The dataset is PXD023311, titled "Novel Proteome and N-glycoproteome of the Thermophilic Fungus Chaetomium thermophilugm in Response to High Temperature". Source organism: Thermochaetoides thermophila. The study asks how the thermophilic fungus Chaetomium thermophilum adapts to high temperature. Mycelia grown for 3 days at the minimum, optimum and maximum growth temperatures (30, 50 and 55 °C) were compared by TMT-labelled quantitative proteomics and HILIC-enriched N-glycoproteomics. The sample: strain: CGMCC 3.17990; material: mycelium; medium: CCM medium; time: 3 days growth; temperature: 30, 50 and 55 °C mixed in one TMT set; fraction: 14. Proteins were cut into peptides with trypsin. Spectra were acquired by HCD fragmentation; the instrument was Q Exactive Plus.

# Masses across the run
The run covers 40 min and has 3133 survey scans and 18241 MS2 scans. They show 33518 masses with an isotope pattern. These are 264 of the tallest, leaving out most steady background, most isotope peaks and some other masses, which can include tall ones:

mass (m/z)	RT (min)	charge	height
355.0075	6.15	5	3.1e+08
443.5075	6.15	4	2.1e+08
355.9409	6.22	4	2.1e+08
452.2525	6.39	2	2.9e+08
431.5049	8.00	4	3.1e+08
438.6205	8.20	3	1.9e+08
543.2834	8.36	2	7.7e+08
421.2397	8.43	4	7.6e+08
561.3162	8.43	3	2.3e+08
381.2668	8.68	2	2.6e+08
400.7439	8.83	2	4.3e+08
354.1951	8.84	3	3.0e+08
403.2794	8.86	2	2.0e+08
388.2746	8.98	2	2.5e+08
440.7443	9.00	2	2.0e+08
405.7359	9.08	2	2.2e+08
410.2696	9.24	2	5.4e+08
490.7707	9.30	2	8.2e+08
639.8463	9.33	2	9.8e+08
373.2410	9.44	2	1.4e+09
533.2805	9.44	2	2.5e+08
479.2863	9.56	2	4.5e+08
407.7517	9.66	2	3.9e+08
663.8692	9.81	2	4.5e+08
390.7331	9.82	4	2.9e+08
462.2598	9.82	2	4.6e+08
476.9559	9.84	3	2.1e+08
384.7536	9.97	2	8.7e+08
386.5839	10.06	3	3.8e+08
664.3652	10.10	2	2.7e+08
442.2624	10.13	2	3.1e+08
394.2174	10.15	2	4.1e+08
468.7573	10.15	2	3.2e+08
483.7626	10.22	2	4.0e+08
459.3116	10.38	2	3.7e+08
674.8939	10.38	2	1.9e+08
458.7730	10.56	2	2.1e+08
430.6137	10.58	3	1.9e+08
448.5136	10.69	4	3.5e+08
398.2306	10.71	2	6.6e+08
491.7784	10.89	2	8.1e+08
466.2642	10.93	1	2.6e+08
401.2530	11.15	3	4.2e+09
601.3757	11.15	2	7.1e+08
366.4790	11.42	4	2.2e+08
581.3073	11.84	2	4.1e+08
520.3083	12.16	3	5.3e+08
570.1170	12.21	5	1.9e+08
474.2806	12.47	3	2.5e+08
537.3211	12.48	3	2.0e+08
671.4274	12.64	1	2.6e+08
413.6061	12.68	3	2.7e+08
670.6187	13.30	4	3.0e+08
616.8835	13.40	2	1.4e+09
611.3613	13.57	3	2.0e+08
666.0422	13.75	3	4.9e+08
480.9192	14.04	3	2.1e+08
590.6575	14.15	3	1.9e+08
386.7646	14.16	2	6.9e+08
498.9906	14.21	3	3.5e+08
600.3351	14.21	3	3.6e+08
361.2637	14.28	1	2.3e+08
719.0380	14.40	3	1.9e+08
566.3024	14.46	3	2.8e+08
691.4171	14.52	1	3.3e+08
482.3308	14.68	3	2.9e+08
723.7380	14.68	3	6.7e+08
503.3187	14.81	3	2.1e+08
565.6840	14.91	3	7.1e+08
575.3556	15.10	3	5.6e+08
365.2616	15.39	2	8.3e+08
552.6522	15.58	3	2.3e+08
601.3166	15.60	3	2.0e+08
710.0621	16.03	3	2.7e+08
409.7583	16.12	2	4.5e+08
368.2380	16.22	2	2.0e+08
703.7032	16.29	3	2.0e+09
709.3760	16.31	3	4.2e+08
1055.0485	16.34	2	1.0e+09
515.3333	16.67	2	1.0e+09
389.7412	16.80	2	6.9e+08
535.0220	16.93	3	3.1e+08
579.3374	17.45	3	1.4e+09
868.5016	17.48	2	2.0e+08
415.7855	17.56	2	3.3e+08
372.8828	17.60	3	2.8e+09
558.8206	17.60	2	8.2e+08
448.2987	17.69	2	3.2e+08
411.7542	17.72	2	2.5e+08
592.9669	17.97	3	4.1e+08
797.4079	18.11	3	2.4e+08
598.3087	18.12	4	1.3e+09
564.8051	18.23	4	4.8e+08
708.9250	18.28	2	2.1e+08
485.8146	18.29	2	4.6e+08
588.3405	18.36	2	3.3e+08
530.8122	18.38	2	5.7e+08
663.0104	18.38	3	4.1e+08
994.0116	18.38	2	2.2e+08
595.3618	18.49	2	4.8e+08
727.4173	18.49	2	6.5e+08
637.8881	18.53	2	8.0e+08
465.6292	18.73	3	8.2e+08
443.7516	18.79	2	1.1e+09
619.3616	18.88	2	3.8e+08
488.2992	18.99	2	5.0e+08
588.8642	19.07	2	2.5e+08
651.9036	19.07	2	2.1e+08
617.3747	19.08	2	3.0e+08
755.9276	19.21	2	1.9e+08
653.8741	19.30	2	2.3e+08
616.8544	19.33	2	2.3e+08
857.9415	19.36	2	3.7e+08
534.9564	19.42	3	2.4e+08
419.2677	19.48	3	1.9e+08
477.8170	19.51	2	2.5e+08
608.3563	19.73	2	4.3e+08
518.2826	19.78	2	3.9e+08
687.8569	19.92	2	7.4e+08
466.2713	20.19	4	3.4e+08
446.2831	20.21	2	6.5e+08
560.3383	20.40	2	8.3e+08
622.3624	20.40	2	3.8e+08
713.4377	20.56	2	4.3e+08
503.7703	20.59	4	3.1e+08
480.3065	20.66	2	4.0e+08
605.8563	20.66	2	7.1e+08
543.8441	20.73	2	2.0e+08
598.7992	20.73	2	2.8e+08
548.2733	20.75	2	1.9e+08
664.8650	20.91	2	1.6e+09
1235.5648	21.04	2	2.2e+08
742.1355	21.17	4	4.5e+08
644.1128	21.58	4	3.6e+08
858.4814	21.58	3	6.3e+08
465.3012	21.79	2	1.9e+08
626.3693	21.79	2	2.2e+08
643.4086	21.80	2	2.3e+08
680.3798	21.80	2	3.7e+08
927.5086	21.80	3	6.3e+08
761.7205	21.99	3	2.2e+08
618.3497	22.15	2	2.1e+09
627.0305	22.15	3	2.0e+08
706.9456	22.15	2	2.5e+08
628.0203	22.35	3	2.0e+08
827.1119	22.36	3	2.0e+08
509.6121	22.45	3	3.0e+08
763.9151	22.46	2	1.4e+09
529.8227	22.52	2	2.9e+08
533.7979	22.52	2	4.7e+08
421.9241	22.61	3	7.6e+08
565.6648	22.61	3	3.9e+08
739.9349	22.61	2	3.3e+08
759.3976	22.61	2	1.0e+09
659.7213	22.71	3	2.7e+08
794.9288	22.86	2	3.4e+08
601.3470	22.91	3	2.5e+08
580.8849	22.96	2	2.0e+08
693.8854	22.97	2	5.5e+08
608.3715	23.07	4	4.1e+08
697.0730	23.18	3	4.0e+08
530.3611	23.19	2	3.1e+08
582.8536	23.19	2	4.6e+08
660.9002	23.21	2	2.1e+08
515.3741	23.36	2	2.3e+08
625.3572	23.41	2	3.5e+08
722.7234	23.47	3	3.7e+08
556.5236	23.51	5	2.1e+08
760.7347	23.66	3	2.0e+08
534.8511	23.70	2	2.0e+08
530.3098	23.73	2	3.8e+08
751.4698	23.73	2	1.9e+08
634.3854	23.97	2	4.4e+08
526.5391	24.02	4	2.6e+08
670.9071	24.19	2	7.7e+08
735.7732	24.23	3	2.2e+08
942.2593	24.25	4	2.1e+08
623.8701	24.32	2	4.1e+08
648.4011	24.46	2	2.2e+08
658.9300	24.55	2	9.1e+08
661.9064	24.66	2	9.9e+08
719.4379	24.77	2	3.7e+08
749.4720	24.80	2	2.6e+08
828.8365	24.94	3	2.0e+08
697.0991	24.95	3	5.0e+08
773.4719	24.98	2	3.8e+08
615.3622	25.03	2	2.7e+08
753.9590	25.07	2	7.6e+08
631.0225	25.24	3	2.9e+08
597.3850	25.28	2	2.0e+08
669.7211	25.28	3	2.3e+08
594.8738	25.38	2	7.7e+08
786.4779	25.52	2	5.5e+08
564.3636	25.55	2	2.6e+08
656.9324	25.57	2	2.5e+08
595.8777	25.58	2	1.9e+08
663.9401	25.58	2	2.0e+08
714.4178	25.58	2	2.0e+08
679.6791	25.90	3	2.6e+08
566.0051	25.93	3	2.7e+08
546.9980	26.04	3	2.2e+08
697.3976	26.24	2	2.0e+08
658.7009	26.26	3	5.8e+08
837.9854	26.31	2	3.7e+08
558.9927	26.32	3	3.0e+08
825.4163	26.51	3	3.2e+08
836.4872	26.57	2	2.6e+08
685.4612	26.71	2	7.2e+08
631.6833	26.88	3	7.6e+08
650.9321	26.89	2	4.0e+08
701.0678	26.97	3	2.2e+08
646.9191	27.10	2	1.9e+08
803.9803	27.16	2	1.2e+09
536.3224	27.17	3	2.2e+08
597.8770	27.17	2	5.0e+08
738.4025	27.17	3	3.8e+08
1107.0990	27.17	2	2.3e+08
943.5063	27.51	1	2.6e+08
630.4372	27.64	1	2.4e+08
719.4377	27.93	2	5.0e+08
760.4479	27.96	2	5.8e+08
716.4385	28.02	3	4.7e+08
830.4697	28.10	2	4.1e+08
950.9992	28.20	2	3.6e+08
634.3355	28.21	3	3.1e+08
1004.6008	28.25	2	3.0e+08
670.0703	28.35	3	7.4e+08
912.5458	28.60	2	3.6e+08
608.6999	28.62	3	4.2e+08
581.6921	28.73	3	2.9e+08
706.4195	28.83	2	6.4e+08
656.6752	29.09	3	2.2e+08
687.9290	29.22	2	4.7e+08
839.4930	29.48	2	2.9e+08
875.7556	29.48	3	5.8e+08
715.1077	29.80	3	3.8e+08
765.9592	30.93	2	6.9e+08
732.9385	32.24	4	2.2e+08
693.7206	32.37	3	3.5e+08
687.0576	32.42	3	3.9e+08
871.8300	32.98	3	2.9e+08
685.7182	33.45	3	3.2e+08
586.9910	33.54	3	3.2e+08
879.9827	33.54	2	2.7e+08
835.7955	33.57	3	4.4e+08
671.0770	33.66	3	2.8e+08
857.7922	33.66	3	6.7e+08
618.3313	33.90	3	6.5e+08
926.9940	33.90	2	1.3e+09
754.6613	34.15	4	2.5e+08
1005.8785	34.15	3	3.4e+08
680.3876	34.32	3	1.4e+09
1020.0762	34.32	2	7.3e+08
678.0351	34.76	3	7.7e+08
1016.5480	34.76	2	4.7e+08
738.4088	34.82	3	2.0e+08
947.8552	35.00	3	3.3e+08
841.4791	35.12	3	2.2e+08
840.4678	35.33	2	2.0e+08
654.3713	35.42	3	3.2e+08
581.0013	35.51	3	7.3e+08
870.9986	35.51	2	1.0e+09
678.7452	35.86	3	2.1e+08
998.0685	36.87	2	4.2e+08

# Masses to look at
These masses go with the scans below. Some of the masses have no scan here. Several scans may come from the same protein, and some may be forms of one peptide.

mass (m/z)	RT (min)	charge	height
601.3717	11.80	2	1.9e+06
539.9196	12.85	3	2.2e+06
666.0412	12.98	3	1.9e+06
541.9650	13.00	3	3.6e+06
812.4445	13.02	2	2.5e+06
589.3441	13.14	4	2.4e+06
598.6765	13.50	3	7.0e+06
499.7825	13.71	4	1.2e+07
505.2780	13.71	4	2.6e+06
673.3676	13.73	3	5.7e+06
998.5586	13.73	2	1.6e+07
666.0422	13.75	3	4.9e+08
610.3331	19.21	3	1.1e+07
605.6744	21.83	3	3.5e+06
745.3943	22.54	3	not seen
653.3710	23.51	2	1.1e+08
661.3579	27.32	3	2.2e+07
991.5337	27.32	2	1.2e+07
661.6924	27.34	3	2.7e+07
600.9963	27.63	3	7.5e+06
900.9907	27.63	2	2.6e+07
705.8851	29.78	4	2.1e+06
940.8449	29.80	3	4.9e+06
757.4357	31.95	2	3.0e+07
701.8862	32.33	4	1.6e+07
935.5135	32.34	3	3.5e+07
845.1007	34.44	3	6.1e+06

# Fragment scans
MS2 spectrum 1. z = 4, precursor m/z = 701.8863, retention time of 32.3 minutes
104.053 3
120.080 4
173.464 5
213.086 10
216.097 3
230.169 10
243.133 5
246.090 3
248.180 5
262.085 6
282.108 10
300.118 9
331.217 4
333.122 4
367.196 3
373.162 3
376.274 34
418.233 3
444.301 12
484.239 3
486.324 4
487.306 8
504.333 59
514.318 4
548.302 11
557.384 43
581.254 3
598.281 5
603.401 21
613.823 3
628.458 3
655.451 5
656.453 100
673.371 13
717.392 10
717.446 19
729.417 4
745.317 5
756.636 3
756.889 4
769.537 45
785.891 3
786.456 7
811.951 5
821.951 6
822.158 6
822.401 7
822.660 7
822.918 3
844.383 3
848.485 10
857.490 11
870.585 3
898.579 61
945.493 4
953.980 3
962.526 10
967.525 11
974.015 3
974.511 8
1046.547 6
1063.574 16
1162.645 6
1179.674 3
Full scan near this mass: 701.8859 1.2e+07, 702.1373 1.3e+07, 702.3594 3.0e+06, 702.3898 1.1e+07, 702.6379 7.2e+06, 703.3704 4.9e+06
Top candidate: [TMT6plex]-TILVIEPDSLANM[Oxidation]VTNMNVQK[TMT6plex]
Posterior probability: 99%
From: Glucanase (CTHT_0050750, G0SD43, Chaetomium thermophilum)
Fragment ions:
- 376.274: y1
- 504.333: y2
- 603.401: y3
- 717.446: y4
- 848.485: y5
- 962.526: y6
- 1063.574: y7
- 1162.645: y8
- 953.980: y15++
- 331.217: b1
- 444.301: b2
- 557.384: b3
- 656.453: b4
- 769.537: b5
- 898.579: b6
- 486.324: y2-H2O
- 487.306: y2-NH3
- 945.493: y6-NH3
- 1046.547: y7-NH3
- 1179.674: b9-H2O
- 628.458: a4
- 870.585: a6
- 213.086: internal PD
- 216.097: internal TN
- 243.133: internal IE
- 246.090: internal NM
- 262.085: internal NM[Oxidation]
- 282.108: internal PDS-H2O
- 300.118: internal PDS
- 333.122: internal ANM[Oxidation]
- 484.239: internal PDSLA
- 598.281: internal PDSLAN
- 104.053: imm M
- 230.169: cleaved tag

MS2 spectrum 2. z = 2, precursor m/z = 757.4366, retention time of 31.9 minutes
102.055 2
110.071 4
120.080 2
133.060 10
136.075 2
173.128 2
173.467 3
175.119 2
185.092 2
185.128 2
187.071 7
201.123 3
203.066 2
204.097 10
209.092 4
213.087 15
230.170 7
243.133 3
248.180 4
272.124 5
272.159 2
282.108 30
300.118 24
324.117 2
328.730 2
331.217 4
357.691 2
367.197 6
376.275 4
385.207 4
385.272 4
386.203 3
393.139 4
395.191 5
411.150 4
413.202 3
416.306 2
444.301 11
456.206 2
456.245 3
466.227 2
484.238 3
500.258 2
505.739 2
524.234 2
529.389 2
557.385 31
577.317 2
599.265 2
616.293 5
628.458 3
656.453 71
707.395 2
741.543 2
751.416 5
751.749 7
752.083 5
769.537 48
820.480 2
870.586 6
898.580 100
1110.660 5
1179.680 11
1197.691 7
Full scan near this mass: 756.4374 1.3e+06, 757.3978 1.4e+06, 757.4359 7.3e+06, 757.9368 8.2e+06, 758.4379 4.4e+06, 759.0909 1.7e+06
Against scan 1, the neutral mass is about 1290.66 Da lighter. Recurring here: scan 1's b1, b2, b3, b4, b5 and b6.
Top candidate: [TMT6plex]-TILVIEPDSLAN
Posterior probability: 99%
From: Glucanase (CTHT_0050750, G0SD43, Chaetomium thermophilum)
Fragment ions:
- 133.060: y1
- 204.097: y2
- 616.293: y6
- 331.217: b1
- 444.301: b2
- 557.385: b3
- 656.453: b4
- 769.537: b5
- 898.580: b6
- 1110.660: b8
- 1197.691: b9
- 187.071: y2-NH3
- 386.203: y4-H2O
- 599.265: y6-NH3
- 1179.680: b9-H2O
- 416.306: a2
- 529.389: a3
- 628.458: a4
- 741.543: a5
- 870.586: a6
- 173.128: internal SL-CO
- 185.092: internal PD-CO
- 185.128: internal LA
- 201.123: internal SL
- 203.066: internal DS
- 213.087: internal PD
- 243.133: internal IE
- 272.159: internal SLA
- 282.108: internal PDS-H2O
- 300.118: internal PDS
- 413.202: internal PDSL
- 484.238: internal PDSLA
- 102.055: imm E
- 230.170: cleaved tag

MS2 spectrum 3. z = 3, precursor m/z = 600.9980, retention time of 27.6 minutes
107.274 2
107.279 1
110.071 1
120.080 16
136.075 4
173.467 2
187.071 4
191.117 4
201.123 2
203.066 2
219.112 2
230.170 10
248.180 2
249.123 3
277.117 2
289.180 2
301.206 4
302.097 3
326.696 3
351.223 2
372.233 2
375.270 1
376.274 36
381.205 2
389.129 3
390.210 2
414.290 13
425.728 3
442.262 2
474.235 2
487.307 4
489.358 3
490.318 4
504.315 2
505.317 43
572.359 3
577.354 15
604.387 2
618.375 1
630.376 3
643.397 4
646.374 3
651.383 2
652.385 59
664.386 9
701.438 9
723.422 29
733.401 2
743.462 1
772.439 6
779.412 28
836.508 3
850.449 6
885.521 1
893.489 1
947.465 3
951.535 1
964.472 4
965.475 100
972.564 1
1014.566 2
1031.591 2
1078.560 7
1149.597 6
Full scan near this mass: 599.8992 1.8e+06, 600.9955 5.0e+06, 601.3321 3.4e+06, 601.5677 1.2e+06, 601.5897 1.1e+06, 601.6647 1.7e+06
Top candidate: [TMT6plex]-ALYSDADLAFEK[TMT6plex]
Posterior probability: 99%
From: Clustered mitochondria protein homolog (CLU1, G0S6Y4, Chaetomium thermophilum)
Fragment ions:
- 376.274: y1
- 505.317: y2
- 652.385: y3
- 326.696: y3++
- 723.422: y4
- 836.508: y5
- 951.535: y6
- 301.206: b1
- 414.290: b2
- 577.354: b3
- 664.386: b4
- 779.412: b5
- 850.449: b6
- 965.475: b7
- 1078.560: b8
- 1149.597: b9
- 487.307: y2-H2O
- 646.374: b4-H2O
- 947.465: b7-H2O
- 187.071: internal DA
- 191.117: internal AF-CO
- 203.066: internal SD
- 219.112: internal AF
- 249.123: internal FE-CO
- 277.117: internal FE
- 302.097: internal DAD
- 389.129: internal SDAD
- 120.080: imm F
- 136.075: imm Y
- 230.170: cleaved tag

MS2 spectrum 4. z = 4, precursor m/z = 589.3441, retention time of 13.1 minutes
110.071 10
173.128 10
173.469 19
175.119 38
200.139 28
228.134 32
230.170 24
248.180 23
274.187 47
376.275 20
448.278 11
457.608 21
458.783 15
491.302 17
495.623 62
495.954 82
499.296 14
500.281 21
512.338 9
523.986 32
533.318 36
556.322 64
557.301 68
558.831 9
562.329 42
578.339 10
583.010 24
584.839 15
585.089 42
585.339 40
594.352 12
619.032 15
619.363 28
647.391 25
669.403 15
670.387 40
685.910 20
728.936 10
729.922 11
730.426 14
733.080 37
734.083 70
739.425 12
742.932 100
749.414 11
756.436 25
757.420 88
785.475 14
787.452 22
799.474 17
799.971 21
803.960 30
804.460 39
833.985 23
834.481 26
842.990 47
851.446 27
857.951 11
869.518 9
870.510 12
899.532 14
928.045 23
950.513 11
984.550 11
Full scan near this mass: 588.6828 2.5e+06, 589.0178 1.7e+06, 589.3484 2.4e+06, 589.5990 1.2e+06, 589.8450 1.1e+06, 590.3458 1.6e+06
Top candidate: [TMT6plex]-K[TMT6plex]TTRPAQENISLGPQ[Deamidated]VR
Posterior probability: 95%
From: 40S ribosomal protein S14-like protein (CTHT_0071230, G0SFL1, Chaetomium thermophilum)
Fragment ions:
- 175.119: y1
- 274.187: y2
- 500.281: y4
- 557.301: y5
- 670.387: y6
- 757.420: y7
- 870.510: y8
- 984.550: y9
- 685.910: b8++
- 457.608: b8+++
- 742.932: b9++
- 495.623: b9+++
- 799.474: b10++
- 533.318: b10+++
- 842.990: b11++
- 562.329: b11+++
- 899.532: b12++
- 928.045: b13++
- 619.032: b13+++
- 833.985: b11-H2O++
- 834.481: b11-NH3++
- 584.839: precursor-H2O++++
- 585.089: precursor-NH3++++
- 200.139: internal NI-CO
- 228.134: internal NI
- 230.170: cleaved tag
- 495.954: b9+++ iso1
- 585.339: precursor-NH3++++ iso1
- 619.363: b13+++ iso1
- 799.971: b10++ iso1

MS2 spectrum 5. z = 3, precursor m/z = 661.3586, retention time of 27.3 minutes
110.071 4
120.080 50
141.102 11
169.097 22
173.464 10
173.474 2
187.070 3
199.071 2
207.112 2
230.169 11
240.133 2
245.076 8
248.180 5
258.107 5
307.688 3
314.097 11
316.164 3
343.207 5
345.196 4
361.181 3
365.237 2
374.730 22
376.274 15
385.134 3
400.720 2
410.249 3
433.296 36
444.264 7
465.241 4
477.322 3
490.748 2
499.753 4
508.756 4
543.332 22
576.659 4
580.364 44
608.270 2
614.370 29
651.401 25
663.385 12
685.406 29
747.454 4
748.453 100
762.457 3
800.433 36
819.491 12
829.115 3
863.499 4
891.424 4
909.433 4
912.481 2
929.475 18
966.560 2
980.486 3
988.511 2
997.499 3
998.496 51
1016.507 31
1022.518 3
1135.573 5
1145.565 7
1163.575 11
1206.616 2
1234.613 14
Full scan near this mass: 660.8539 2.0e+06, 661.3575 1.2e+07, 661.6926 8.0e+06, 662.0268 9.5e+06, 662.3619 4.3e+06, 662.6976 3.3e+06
Top candidate: [TMT6plex]-DVVAADESFAPAFGK[TMT6plex]
Posterior probability: 99%
From: Clustered mitochondria protein homolog (CLU1, G0S6Y4, Chaetomium thermophilum)
Fragment ions:
- 376.274: y1
- 433.296: y2
- 580.364: y3
- 651.401: y4
- 748.453: y5
- 374.730: y5++
- 819.491: y6
- 410.249: y6++
- 966.560: y7
- 345.196: b1
- 444.264: b2
- 543.332: b3
- 614.370: b4
- 685.406: b5
- 800.433: b6
- 929.475: b7
- 1016.507: b8
- 1163.575: b9
- 1234.613: b10
- 998.496: b8-H2O
- 1145.565: b9-H2O
- 988.511: a8
- 1135.573: a9
- 1206.616: a10
- 141.102: internal AP-CO
- 169.097: internal AP
- 187.070: internal AD
- 240.133: internal APA
- 245.076: internal DE
- 258.107: internal AAD
- 316.164: internal FAP
- 120.080: imm F
- 230.169: cleaved tag

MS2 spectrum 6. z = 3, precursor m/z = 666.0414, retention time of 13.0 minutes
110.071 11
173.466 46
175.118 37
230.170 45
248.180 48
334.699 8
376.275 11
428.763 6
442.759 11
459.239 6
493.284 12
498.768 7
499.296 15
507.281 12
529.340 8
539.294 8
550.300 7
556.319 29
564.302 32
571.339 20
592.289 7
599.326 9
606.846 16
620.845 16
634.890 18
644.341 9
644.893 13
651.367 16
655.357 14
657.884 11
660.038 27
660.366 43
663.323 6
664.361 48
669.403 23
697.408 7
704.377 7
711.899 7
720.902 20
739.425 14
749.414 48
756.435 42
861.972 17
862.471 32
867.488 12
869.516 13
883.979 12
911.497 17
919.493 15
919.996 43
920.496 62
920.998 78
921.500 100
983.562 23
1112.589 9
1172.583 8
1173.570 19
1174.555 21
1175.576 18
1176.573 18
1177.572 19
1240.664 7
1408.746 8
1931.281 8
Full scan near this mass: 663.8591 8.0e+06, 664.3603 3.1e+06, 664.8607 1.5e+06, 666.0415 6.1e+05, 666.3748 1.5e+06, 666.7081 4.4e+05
Top candidate: [TMT6plex]-TTRPAQENISLGPQVR
Posterior probability: 99%
From: 40S ribosomal protein S14-like protein (CTHT_0071230, G0SFL1, Chaetomium thermophilum)
Fragment ions:
- 175.118: y1
- 499.296: y4
- 556.319: y5
- 669.403: y6
- 756.435: y7
- 869.516: y8
- 983.562: y9
- 1408.746: y13
- 442.759: b6++
- 507.281: b7++
- 564.302: b8++
- 620.845: b9++
- 664.361: b10++
- 720.902: b11++
- 749.414: b12++
- 861.972: b14++
- 911.497: b15++
- 539.294: y5-NH3
- 571.339: b3-NH3
- 334.699: b4-NH3++
- 739.425: b5-NH3
- 867.488: b6-NH3
- 498.768: b7-NH3++
- 655.357: b10-H2O++
- 711.899: b11-H2O++
- 660.038: precursor-H2O+++
- 660.366: precursor-NH3+++
- 230.170: cleaved tag
- 862.471: b14++ iso1

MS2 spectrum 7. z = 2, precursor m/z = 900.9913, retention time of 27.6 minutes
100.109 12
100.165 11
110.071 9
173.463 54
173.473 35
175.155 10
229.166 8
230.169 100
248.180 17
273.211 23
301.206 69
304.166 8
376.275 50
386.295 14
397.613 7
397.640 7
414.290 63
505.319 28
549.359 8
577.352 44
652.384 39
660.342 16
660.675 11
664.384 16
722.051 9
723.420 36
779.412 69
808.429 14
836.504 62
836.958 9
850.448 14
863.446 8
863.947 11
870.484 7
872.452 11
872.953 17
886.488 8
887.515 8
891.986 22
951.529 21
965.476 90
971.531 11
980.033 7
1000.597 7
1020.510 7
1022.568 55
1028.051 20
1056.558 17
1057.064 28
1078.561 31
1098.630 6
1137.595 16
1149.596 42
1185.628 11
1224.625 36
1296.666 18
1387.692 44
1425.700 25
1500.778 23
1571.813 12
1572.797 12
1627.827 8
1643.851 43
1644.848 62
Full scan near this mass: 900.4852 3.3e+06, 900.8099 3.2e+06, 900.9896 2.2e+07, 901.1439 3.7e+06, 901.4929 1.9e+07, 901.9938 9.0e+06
The same neutral mass as scan 3, at another charge and at about the same time. Shared peaks include that scan's b8, b9, y1, y2, y3, y4, y5 and y6.
Top candidate: [TMT6plex]-ALYSDADLAFEK[TMT6plex]
Posterior probability: 99%
From: Clustered mitochondria protein homolog (CLU1, G0S6Y4, Chaetomium thermophilum)
Fragment ions:
- 376.275: y1
- 505.319: y2
- 652.384: y3
- 723.420: y4
- 836.504: y5
- 951.529: y6
- 1022.568: y7
- 1137.595: y8
- 1224.625: y9
- 1387.692: y10
- 1500.778: y11
- 301.206: b1
- 414.290: b2
- 577.352: b3
- 664.384: b4
- 779.412: b5
- 850.448: b6
- 965.476: b7
- 1078.561: b8
- 1149.596: b9
- 1296.666: b10
- 1425.700: b11
- 273.211: a1
- 386.295: a2
- 549.359: a3
- 891.986: precursor-H2O++
- 230.169: cleaved tag

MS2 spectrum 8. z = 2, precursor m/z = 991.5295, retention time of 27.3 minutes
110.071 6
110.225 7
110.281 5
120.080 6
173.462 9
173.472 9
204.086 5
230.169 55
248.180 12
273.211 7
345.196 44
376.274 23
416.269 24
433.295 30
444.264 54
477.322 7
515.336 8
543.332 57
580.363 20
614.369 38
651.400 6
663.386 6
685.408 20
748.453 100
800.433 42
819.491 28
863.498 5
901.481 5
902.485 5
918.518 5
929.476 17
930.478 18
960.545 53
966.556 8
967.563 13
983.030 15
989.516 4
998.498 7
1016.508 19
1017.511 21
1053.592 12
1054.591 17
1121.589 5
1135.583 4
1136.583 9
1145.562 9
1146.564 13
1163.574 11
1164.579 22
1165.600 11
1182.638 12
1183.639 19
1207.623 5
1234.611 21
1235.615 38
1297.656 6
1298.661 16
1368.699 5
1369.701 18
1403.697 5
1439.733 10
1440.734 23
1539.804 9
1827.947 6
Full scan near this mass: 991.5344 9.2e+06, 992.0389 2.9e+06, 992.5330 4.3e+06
The same neutral mass as scan 5, at another charge and at about the same time. Recurring here: that scan's b10, y1, y2, y3, y4, y5, y6 and y7.
Top candidate: [TMT6plex]-DVVAADESFAPAFGK[TMT6plex]
Posterior probability: 99%
From: Clustered mitochondria protein homolog (CLU1, G0S6Y4, Chaetomium thermophilum)
Fragment ions:
- 376.274: y1
- 433.295: y2
- 580.363: y3
- 651.400: y4
- 748.453: y5
- 819.491: y6
- 966.556: y7
- 1053.592: y8
- 1182.638: y9
- 1297.656: y10
- 1368.699: y11
- 1439.733: y12
- 345.196: b1
- 444.264: b2
- 543.332: b3
- 614.369: b4
- 685.408: b5
- 800.433: b6
- 929.476: b7
- 1016.508: b8
- 1163.574: b9
- 1234.611: b10
- 1165.600: y9-NH3
- 998.498: b8-H2O
- 1145.562: b9-H2O
- 416.269: a2
- 515.336: a3
- 901.481: a7
- 1135.583: a9
- 120.080: imm F
- 230.169: cleaved tag
- 902.485: a7 iso1
- 930.478: b7 iso1
- 1017.511: b8 iso1

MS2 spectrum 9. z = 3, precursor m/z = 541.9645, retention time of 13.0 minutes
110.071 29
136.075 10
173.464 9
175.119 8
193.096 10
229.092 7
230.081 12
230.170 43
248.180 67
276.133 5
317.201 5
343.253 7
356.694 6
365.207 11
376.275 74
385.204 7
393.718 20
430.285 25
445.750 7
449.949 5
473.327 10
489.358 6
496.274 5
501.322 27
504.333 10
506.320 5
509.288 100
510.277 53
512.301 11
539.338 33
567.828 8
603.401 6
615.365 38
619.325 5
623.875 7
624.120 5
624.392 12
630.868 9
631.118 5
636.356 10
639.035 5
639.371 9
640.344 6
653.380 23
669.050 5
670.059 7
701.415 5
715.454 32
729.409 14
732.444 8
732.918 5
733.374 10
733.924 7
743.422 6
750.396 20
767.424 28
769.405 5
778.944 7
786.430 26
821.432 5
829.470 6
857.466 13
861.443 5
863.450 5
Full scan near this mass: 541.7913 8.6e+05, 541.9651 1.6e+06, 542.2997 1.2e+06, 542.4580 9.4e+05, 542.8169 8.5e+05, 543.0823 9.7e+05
Top candidate: [TMT6plex]-SIANNGANNYK[TMT6plex]
Posterior probability: 99%
From: Glucanase (CTHT_0050750, G0SD43, Chaetomium thermophilum)
Fragment ions:
- 376.275: y1
- 539.338: y2
- 653.380: y3
- 767.424: y4
- 317.201: b1
- 430.285: b2
- 501.322: b3
- 615.365: b4
- 729.409: b5
- 786.430: b6
- 857.466: b7
- 636.356: y3-NH3
- 750.396: y4-NH3
- 821.432: y5-NH3
- 769.405: b6-NH3
- 473.327: a3
- 701.415: a5
- 829.470: a7
- 136.075: imm Y
- 230.170: cleaved tag

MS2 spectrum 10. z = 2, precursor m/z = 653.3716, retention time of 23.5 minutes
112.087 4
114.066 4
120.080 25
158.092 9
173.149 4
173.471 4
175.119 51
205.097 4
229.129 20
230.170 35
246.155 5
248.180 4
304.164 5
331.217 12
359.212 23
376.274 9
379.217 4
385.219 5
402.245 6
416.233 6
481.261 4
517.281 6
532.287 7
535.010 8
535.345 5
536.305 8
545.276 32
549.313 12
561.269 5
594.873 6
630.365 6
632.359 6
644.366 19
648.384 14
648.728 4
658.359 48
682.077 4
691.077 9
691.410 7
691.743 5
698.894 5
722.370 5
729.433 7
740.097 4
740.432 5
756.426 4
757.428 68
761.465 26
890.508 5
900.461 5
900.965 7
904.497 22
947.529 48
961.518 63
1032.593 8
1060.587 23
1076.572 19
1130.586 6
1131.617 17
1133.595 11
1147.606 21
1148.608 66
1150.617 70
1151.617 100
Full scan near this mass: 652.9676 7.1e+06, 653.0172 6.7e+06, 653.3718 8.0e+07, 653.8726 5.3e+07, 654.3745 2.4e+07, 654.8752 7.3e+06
Top candidate: [TMT6plex]-EGELVFGVAR
Posterior probability: 99%
From: 40S ribosomal protein S14-like protein (CTHT_0071230, G0SFL1, Chaetomium thermophilum)
Fragment ions:
- 175.119: y1
- 246.155: y2
- 402.245: y4
- 549.313: y5
- 648.384: y6
- 761.465: y7
- 890.508: y8
- 947.529: y9
- 359.212: b1
- 416.233: b2
- 545.276: b3
- 658.359: b4
- 757.428: b5
- 904.497: b6
- 961.518: b7
- 1060.587: b8
- 1131.617: b9
- 158.092: y1-NH3
- 229.129: y2-NH3
- 385.219: y4-NH3
- 532.287: y5-NH3
- 331.217: a1
- 517.281: a3
- 630.365: a4
- 729.433: a5
- 1032.593: a8
- 644.366: precursor-H2O++
- 205.097: internal FG
- 304.164: internal VFG
- 112.087: imm R-NH3
- 120.080: imm F
- 230.170: cleaved tag

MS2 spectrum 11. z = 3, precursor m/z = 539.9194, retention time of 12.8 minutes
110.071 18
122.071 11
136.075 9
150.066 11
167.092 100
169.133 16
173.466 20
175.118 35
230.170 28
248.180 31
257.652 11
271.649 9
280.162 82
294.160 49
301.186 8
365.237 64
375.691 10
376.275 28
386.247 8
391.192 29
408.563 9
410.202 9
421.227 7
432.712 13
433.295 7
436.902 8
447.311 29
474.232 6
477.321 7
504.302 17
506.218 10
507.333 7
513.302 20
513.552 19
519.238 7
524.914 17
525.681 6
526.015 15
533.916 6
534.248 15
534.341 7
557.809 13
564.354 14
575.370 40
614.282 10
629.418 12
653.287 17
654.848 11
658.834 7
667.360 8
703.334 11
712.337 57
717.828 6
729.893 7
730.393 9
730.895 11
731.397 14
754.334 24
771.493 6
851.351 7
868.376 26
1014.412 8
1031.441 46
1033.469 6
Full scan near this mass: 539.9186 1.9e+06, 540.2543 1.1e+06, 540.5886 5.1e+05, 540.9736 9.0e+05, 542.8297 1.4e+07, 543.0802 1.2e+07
Top candidate: [TMT6plex]-H[Carbamidomethyl]YYNTFDTDR
Posterior probability: 75%
Competing matches: another sequence or form (25%)
From: Nuclear transport factor 2 (CTHT_0042790, G0SAM3, Chaetomium thermophilum), if the peptide is right
Fragment ions:
- 175.118: y1
- 391.192: y3
- 506.218: y4
- 653.287: y5
- 754.334: y6
- 868.376: y7
- 1031.441: y8
- 294.160: b2++
- 375.691: b3++
- 432.712: b4++
- 614.282: b7++
- 851.351: y7-NH3
- 1014.412: y8-NH3
- 474.232: b5-H2O++
- 533.916: precursor-H2O+++
- 534.248: precursor-NH3+++
- 110.071: imm H
- 136.075: imm Y
- 230.170: cleaved tag

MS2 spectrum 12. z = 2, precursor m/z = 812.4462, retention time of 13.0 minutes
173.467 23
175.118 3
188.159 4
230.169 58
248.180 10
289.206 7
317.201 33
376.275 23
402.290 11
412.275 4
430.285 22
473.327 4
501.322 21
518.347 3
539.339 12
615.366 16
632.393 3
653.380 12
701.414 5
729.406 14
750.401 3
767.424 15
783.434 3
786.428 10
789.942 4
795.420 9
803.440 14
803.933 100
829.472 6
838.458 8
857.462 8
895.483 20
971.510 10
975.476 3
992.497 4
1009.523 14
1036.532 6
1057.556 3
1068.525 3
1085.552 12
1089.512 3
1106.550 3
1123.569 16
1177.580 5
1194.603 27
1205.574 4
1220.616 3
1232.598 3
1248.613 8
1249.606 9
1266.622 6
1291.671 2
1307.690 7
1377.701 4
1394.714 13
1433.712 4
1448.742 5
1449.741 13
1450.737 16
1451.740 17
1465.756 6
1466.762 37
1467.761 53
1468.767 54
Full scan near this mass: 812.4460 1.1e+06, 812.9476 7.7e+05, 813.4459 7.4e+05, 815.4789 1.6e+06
Same neutral mass as scan 9, at another charge and at about the same time. The peaks in common include scan 9's b4, b5, b6, b7, y1, y2, y3 and y4.
Top candidate: [TMT6plex]-SIANNGANNYK[TMT6plex]
Posterior probability: 99%
From: Glucanase (CTHT_0050750, G0SD43, Chaetomium thermophilum)
Fragment ions:
- 376.275: y1
- 539.339: y2
- 653.380: y3
- 767.424: y4
- 838.458: y5
- 895.483: y6
- 1009.523: y7
- 1123.569: y8
- 1194.603: y9
- 1307.690: y10
- 317.201: b1
- 430.285: b2
- 501.322: b3
- 615.366: b4
- 729.406: b5
- 786.428: b6
- 857.462: b7
- 971.510: b8
- 1085.552: b9
- 1248.613: b10
- 750.401: y4-NH3
- 992.497: y7-NH3
- 1177.580: y9-NH3
- 412.275: b2-H2O
- 1068.525: b9-NH3
- 289.206: a1
- 402.290: a2
- 473.327: a3
- 701.414: a5
- 829.472: a7
- 1057.556: a9
- 1220.616: a10
- 803.440: precursor-H2O++
- 803.933: precursor-NH3++
- 230.169: cleaved tag
- 1249.606: b10 iso1

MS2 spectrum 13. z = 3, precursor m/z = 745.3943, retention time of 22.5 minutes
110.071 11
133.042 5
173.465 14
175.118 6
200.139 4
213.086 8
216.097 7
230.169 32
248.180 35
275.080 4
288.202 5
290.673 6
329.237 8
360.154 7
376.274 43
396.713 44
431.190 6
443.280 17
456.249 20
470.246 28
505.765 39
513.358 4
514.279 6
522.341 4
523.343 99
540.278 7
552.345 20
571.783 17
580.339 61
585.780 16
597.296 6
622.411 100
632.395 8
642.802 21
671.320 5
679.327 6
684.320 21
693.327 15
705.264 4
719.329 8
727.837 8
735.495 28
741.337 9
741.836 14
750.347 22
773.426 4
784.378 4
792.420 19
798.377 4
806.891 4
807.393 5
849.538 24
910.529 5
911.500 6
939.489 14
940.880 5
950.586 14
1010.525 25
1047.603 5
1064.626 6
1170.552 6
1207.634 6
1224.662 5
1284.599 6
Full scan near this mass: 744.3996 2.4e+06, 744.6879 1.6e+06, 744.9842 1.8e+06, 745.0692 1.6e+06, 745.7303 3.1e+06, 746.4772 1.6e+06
Top candidate: [TMT6plex]-VNHPDFAC[Carbamidomethyl]NTNIVFK[TMT6plex]
Posterior probability: 99%
From: lytic cellulose monooxygenase (C4-dehydrogenating) (CTHT_0000930, G0RYX6, Chaetomium thermophilum)
Fragment ions:
- 376.274: y1
- 523.343: y2
- 622.411: y3
- 735.495: y4
- 849.538: y5
- 950.586: y6
- 1064.626: y7
- 1224.662: y8
- 329.237: b1
- 443.280: b2
- 580.339: b3
- 290.673: b3++
- 792.420: b5
- 396.713: b5++
- 939.489: b6
- 470.246: b6++
- 1010.525: b7
- 505.765: b7++
- 1170.552: b8
- 585.780: b8++
- 1284.599: b9
- 642.802: b9++
- 693.327: b10++
- 750.347: b11++
- 806.891: b12++
- 1047.603: y7-NH3
- 1207.634: y8-NH3
- 684.320: b10-H2O++
- 741.337: b11-H2O++
- 741.836: b11-NH3++
- 798.377: b12-NH3++
- 552.345: a3
- 213.086: internal PD
- 216.097: internal NT
- 275.080: internal C[Carbamidomethyl]N
- 360.154: internal PDF
- 431.190: internal PDFA
- 705.264: internal PDFAC[Carbamidomethyl]N
- 110.071: imm H
- 133.042: imm C(cam)
- 230.169: cleaved tag
- 807.393: b12++ iso1

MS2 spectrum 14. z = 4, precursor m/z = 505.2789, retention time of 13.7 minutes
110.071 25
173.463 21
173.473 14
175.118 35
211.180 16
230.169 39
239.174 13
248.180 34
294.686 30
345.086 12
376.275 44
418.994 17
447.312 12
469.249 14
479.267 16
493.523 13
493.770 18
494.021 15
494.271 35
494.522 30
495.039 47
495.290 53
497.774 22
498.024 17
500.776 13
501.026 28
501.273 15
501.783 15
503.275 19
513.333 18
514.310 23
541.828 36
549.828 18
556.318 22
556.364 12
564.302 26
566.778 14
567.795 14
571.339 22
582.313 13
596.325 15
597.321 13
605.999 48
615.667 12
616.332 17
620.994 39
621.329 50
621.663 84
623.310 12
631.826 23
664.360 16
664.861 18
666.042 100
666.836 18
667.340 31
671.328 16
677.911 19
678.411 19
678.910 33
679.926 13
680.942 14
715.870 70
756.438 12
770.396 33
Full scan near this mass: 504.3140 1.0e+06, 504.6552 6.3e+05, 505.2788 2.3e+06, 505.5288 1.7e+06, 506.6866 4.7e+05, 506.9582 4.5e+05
Top candidate: unknown

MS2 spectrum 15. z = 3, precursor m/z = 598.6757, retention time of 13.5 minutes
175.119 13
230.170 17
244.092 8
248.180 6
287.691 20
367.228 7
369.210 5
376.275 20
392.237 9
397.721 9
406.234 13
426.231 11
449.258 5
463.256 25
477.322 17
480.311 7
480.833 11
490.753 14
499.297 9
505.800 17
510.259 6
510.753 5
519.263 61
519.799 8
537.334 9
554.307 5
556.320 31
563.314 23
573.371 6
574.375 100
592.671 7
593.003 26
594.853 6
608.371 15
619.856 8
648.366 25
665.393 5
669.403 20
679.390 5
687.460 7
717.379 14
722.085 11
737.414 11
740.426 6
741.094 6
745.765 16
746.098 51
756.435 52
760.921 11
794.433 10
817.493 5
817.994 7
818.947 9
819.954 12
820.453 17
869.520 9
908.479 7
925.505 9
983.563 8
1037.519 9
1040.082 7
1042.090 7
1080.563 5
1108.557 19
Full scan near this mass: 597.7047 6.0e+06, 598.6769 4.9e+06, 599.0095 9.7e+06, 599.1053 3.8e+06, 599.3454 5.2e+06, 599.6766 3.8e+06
Relative to scan 6, this peptide measures about 202.10 Da lighter. Recurring here: scan 6's y1, y4, y5, y6, y7, y8 and y9. Shifted by that mass, divided by the ion's charge: that scan's b7++ to 406.234 (b5++ here), b8++ to 463.256 (b6++ here), b9++ to 519.799 (b7++ here), b10++ to 563.314 (b8++ here), b11++ to 619.856 (b9++ here).
Top candidate: [TMT6plex]-RPAQENISLGPQVR
Posterior probability: 99%
From: 40S ribosomal protein S14-like protein (CTHT_0071230, G0SFL1, Chaetomium thermophilum)
Fragment ions:
- 175.119: y1
- 499.297: y4
- 556.320: y5
- 669.403: y6
- 756.435: y7
- 869.520: y8
- 983.563: y9
- 406.234: b5++
- 925.505: b6
- 463.256: b6++
- 519.799: b7++
- 563.314: b8++
- 619.856: b9++
- 648.366: b10++
- 760.921: b12++
- 537.334: b3-NH3
- 665.393: b4-NH3
- 794.433: b5-NH3
- 397.721: b5-NH3++
- 908.479: b6-NH3
- 554.307: b8-H2O++
- 592.671: precursor-H2O+++
- 593.003: precursor-NH3+++
- 230.170: cleaved tag

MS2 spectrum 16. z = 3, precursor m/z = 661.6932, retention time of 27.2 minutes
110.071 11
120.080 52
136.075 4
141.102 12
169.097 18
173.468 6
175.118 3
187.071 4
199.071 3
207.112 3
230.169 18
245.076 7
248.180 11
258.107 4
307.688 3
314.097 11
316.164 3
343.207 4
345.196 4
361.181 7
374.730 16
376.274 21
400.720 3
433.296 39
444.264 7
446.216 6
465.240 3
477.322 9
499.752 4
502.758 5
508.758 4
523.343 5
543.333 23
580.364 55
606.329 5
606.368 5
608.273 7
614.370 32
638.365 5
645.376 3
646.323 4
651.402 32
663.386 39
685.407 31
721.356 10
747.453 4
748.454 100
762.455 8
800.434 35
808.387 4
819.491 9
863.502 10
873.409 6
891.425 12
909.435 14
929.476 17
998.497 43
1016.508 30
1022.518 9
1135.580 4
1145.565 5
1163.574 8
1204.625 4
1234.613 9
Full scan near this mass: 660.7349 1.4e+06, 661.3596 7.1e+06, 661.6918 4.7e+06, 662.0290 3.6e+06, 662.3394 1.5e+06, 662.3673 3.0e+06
Top candidate: [TMT6plex]-DVVAADESFAPAFGK[TMT6plex] with an M+1 precursor
Posterior probability: 99%
From: Clustered mitochondria protein homolog (CLU1, G0S6Y4, Chaetomium thermophilum)
Fragment ions:
- 376.274: y1
- 433.296: y2
- 580.364: y3
- 651.402: y4
- 748.454: y5
- 374.730: y5++
- 819.491: y6
- 345.196: b1
- 444.264: b2
- 543.333: b3
- 614.370: b4
- 685.407: b5
- 800.434: b6
- 929.476: b7
- 1016.508: b8
- 1163.574: b9
- 1234.613: b10
- 998.497: b8-H2O
- 1145.565: b9-H2O
- 1135.580: a9
- 141.102: internal AP-CO
- 169.097: internal AP
- 187.071: internal AD
- 245.076: internal DE
- 258.107: internal AAD
- 316.164: internal FAP
- 120.080: imm F
- 230.169: cleaved tag

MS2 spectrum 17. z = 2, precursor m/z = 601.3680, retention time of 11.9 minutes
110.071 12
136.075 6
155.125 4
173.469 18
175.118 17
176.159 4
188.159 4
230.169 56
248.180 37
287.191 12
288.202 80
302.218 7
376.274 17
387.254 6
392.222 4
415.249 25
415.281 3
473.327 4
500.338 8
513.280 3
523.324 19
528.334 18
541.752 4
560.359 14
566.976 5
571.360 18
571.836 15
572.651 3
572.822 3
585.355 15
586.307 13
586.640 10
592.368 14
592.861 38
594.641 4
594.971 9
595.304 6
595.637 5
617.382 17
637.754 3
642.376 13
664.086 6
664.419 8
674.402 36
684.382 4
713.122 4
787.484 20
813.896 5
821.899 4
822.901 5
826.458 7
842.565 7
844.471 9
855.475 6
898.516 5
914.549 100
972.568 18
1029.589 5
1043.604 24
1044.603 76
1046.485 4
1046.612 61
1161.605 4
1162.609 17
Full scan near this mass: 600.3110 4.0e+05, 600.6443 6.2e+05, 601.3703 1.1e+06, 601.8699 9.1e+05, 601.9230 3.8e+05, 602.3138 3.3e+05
Top candidate: [TMT6plex]-GQLGGPSK[TMT6plex]
Posterior probability: 99%
From: Putative RNA polymerase II transcription factor (CTHT_0043170, G0SAR0, Chaetomium thermophilum)
Fragment ions:
- 376.274: y1
- 560.359: y3
- 617.382: y4
- 674.402: y5
- 787.484: y6
- 287.191: b1
- 415.249: b2
- 528.334: b3
- 585.355: b4
- 642.376: b5
- 826.458: b7
- 898.516: y7-NH3
- 387.254: a2
- 500.338: a3
- 592.368: precursor-H2O++
- 230.169: cleaved tag

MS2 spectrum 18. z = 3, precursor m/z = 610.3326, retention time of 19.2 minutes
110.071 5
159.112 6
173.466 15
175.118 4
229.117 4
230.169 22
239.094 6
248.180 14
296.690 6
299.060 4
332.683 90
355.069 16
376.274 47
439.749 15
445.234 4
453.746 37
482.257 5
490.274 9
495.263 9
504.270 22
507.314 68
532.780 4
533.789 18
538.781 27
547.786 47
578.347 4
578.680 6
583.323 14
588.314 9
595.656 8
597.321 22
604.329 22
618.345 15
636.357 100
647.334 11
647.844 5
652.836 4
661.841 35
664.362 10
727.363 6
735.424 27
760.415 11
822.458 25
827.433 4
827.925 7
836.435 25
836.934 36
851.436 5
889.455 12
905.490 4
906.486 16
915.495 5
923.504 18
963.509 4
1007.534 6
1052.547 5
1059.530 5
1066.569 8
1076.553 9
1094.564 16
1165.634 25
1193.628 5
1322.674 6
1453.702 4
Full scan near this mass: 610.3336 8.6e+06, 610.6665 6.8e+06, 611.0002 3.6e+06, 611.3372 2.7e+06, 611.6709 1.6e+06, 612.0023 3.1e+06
Top candidate: [TMT6plex]-RYDLETSVEMK[TMT6plex]
Posterior probability: 99%
From: Clustered mitochondria protein homolog (CLU1, G0S6Y4, Chaetomium thermophilum)
Fragment ions:
- 376.274: y1
- 507.314: y2
- 636.357: y3
- 735.424: y4
- 822.458: y5
- 923.504: y6
- 1052.547: y7
- 1165.634: y8
- 583.323: y8++
- 664.362: b3
- 332.683: b3++
- 906.486: b5
- 453.746: b5++
- 1007.534: b6
- 504.270: b6++
- 1094.564: b7
- 547.786: b7++
- 1193.628: b8
- 597.321: b8++
- 1322.674: b9
- 661.841: b9++
- 727.363: b10++
- 618.345: y3-H2O
- 905.490: y6-H2O
- 647.334: b3-NH3
- 760.415: b4-NH3
- 889.455: b5-NH3
- 445.234: b5-NH3++
- 495.263: b6-H2O++
- 1076.553: b7-H2O
- 538.781: b7-H2O++
- 588.314: b8-H2O++
- 652.836: b9-H2O++
- 1066.569: a7
- 604.329: precursor-H2O+++
- 229.117: internal DL
- 230.169: cleaved tag

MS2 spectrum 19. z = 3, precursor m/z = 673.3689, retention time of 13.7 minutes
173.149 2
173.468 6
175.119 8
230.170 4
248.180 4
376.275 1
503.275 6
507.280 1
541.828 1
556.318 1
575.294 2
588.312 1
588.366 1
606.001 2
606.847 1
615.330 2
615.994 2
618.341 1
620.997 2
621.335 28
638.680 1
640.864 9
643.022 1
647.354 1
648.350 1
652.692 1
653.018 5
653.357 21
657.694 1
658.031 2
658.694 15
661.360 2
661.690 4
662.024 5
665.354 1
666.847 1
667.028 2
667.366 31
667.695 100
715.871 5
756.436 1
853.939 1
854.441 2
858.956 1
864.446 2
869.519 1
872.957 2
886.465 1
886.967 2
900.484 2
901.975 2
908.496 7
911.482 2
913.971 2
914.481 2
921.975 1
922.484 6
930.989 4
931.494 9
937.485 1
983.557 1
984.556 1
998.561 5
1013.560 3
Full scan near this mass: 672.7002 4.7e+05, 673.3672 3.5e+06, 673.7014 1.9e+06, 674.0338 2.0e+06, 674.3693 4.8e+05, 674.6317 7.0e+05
Top candidate: none found

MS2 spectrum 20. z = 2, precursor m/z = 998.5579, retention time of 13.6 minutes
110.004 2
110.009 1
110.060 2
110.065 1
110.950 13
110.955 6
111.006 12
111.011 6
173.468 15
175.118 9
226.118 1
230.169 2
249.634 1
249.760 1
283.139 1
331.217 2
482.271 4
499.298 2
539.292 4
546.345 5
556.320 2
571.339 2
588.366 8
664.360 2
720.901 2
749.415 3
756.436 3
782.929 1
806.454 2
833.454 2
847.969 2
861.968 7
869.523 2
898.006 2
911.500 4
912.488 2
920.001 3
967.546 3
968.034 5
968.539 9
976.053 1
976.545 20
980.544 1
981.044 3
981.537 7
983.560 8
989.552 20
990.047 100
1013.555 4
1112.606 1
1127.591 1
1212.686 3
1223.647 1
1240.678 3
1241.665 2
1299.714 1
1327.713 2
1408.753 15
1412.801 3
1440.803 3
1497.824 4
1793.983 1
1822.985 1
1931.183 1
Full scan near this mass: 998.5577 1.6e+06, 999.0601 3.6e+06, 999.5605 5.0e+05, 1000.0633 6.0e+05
Same neutral mass as scan 6, at another charge. The peaks in common include that scan's b15++, y1, y4, y5, y7, y8, y9 and y13.
Top candidate: [TMT6plex]-TTRPAQENISLGPQVR
Posterior probability: 99%
From: 40S ribosomal protein S14-like protein (CTHT_0071230, G0SFL1, Chaetomium thermophilum)
Fragment ions:
- 175.118: y1
- 499.298: y4
- 556.320: y5
- 756.436: y7
- 869.523: y8
- 983.560: y9
- 1112.606: y10
- 1408.753: y13
- 782.929: y14++
- 833.454: y15++
- 331.217: b1
- 588.366: b3
- 1013.555: b7
- 1127.591: b8
- 1240.678: b9
- 1327.713: b10
- 664.360: b10++
- 1440.803: b11
- 720.901: b11++
- 1497.824: b12
- 749.415: b12++
- 861.968: b14++
- 911.500: b15++
- 482.271: y4-NH3
- 539.292: y5-NH3
- 571.339: b3-NH3
- 1223.647: b9-NH3
- 1212.686: a9
- 1299.714: a10
- 1412.801: a11
- 989.552: precursor-H2O++
- 990.047: precursor-NH3++
- 226.118: internal PQ
- 283.139: internal GPQ
- 230.169: cleaved tag

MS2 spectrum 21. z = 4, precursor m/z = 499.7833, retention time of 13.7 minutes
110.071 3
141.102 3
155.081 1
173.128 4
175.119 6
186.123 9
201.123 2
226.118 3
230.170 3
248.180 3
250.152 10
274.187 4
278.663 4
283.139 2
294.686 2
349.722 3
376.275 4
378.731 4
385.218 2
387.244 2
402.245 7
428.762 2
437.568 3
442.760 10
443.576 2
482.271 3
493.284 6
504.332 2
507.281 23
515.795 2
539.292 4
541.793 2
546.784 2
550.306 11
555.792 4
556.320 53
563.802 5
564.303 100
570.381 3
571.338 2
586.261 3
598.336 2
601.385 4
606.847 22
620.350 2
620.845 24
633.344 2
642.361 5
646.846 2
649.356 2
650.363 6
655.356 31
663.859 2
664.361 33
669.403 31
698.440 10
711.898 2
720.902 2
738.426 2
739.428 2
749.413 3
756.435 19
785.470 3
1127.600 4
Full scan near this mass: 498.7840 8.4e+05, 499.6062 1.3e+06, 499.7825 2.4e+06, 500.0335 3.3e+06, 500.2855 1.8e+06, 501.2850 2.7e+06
The same neutral mass as scan 6, at another charge. The peaks in common include scan 6's b9++, b10++, b11++, b12++, y1, y5, y6 and y7.
Top candidate: [TMT6plex]-TTRPAQENISLGPQVR
Posterior probability: 99%
From: 40S ribosomal protein S14-like protein (CTHT_0071230, G0SFL1, Chaetomium thermophilum)
Fragment ions:
- 175.119: y1
- 274.187: y2
- 402.245: y3
- 250.152: y4++
- 556.320: y5
- 278.663: y5++
- 669.403: y6
- 756.435: y7
- 294.686: b3++
- 378.731: b5++
- 442.760: b6++
- 507.281: b7++
- 1127.600: b8
- 564.303: b8++
- 620.845: b9++
- 664.361: b10++
- 720.902: b11++
- 749.413: b12++
- 385.218: y3-NH3
- 482.271: y4-NH3
- 539.292: y5-NH3
- 738.426: y7-H2O
- 571.338: b3-NH3
- 739.428: b5-NH3
- 555.792: b8-NH3++
- 655.356: b10-H2O++
- 711.898: b11-H2O++
- 155.081: internal GP
- 173.128: internal IS-CO
- 201.123: internal IS
- 226.118: internal PQ
- 283.139: internal GPQ
- 230.170: cleaved tag

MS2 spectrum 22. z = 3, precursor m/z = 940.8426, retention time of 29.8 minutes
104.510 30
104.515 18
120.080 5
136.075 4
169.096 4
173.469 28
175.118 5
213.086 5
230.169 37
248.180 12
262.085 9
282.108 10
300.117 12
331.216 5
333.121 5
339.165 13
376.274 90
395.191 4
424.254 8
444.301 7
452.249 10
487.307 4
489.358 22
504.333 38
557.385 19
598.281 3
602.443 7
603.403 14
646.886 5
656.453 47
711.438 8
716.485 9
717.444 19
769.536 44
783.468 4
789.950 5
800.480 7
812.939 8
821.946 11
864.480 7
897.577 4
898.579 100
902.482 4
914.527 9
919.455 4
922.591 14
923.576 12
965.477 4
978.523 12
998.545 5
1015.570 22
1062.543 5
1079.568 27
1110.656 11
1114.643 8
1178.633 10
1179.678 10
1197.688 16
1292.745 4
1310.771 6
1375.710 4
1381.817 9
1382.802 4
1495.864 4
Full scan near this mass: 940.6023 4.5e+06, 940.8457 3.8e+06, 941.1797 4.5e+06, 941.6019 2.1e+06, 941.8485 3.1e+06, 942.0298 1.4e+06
Against scan 1, the neutral mass is about 15.99 Da heavier. The peaks in common include that scan's b3, b4, b5, b6, y1, y2, y3 and y4. Shifted by that mass: that scan's y5 to 864.480, y6 to 978.523, y7 to 1079.568, y8 to 1178.633.
Top candidate: [TMT6plex]-TILVIEPDSLANM[Oxidation]VTNM[Oxidation]NVQK[TMT6plex]
Posterior probability: 99%
From: Glucanase (CTHT_0050750, G0SD43, Chaetomium thermophilum)
Fragment ions:
- 376.274: y1
- 504.333: y2
- 603.403: y3
- 717.444: y4
- 864.480: y5
- 978.523: y6
- 1079.568: y7
- 1178.633: y8
- 331.216: b1
- 444.301: b2
- 557.385: b3
- 656.453: b4
- 769.536: b5
- 898.579: b6
- 1110.656: b8
- 1197.688: b9
- 1310.771: b10
- 1381.817: b11
- 1495.864: b12
- 487.307: y2-NH3
- 800.480: y5-CH4SO
- 914.527: y6-CH4SO
- 1015.570: y7-CH4SO
- 1062.543: y7-NH3
- 1114.643: y8-CH4SO
- 1375.710: y10-CH4SO
- 1179.678: b9-H2O
- 213.086: internal PD
- 262.085: internal NM[Oxidation]
- 282.108: internal PDS-H2O
- 300.117: internal PDS
- 333.121: internal ANM[Oxidation]
- 598.281: internal PDSLAN
- 230.169: cleaved tag

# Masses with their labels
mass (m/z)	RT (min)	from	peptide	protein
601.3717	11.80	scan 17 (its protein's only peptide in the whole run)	[TMT6plex]-GQLGGPSK[TMT6plex]	Putative RNA polymerase II transcription factor (G0SAR0) (rests on one peptide)
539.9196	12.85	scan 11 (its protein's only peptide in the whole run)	[TMT6plex]-H[Carbamidomethyl]YYNTFDTDR (uncertain)	Nuclear transport factor 2 (G0SAM3), if the peptide is right (rests on one peptide)
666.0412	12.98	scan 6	[TMT6plex]-TTRPAQENISLGPQVR	40S ribosomal protein S14-like protein (G0SFL1)
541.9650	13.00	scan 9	[TMT6plex]-SIANNGANNYK[TMT6plex]	Glucanase (G0SD43)
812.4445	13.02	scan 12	[TMT6plex]-SIANNGANNYK[TMT6plex]	Glucanase (G0SD43)
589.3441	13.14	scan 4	[TMT6plex]-K[TMT6plex]TTRPAQENISLGPQ[Deamidated]VR	40S ribosomal protein S14-like protein (G0SFL1)
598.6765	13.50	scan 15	[TMT6plex]-RPAQENISLGPQVR	40S ribosomal protein S14-like protein (G0SFL1)
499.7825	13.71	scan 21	[TMT6plex]-TTRPAQENISLGPQVR	40S ribosomal protein S14-like protein (G0SFL1)
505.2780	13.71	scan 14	not assigned	-
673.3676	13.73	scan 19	not assigned	-
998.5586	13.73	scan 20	[TMT6plex]-TTRPAQENISLGPQVR	40S ribosomal protein S14-like protein (G0SFL1)
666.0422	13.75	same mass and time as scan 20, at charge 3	[TMT6plex]-TTRPAQENISLGPQVR	40S ribosomal protein S14-like protein (G0SFL1)
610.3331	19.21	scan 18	[TMT6plex]-RYDLETSVEMK[TMT6plex]	CLU1
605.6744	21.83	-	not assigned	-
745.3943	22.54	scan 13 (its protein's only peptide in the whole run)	[TMT6plex]-VNHPDFAC[Carbamidomethyl]NTNIVFK[TMT6plex]	lytic cellulose monooxygenase (C4-dehydrogenating) (G0RYX6) (rests on one peptide)
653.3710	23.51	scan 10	[TMT6plex]-EGELVFGVAR	40S ribosomal protein S14-like protein (G0SFL1)
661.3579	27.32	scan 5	[TMT6plex]-DVVAADESFAPAFGK[TMT6plex]	CLU1
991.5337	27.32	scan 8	[TMT6plex]-DVVAADESFAPAFGK[TMT6plex]	CLU1
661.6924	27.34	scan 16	[TMT6plex]-DVVAADESFAPAFGK[TMT6plex] with an M+1 precursor	CLU1
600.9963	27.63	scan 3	[TMT6plex]-ALYSDADLAFEK[TMT6plex]	CLU1
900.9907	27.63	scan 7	[TMT6plex]-ALYSDADLAFEK[TMT6plex]	CLU1
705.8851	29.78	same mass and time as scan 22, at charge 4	[TMT6plex]-TILVIEPDSLANM[Oxidation]VTNM[Oxidation]NVQK[TMT6plex]	Glucanase (G0SD43)
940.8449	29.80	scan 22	[TMT6plex]-TILVIEPDSLANM[Oxidation]VTNM[Oxidation]NVQK[TMT6plex]	Glucanase (G0SD43)
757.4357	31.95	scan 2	[TMT6plex]-TILVIEPDSLAN	Glucanase (G0SD43)
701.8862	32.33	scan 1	[TMT6plex]-TILVIEPDSLANM[Oxidation]VTNMNVQK[TMT6plex]	Glucanase (G0SD43)
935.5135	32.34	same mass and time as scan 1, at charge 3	[TMT6plex]-TILVIEPDSLANM[Oxidation]VTNMNVQK[TMT6plex]	Glucanase (G0SD43)
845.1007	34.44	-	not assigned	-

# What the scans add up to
- Scans 1, 2, 9, 12 and 22: 3 peptides of Glucanase (CTHT_0050750, G0SD43, Chaetomium thermophilum). These scans cover residues 217-227 and 245-265 of its 476 residues.
- Scans 3, 5, 7, 8, 16 and 18: 3 peptides of Clustered mitochondria protein homolog (CLU1, G0S6Y4, Chaetomium thermophilum). These scans cover residues 493-507, 526-536 and 813-824 of its 1276 residues.
- Scans 4, 6, 10, 15, 20 and 21: 4 peptides of 40S ribosomal protein S14-like protein (CTHT_0071230, G0SFL1, Chaetomium thermophilum). These scans cover residues 5-31 of its 150 residues.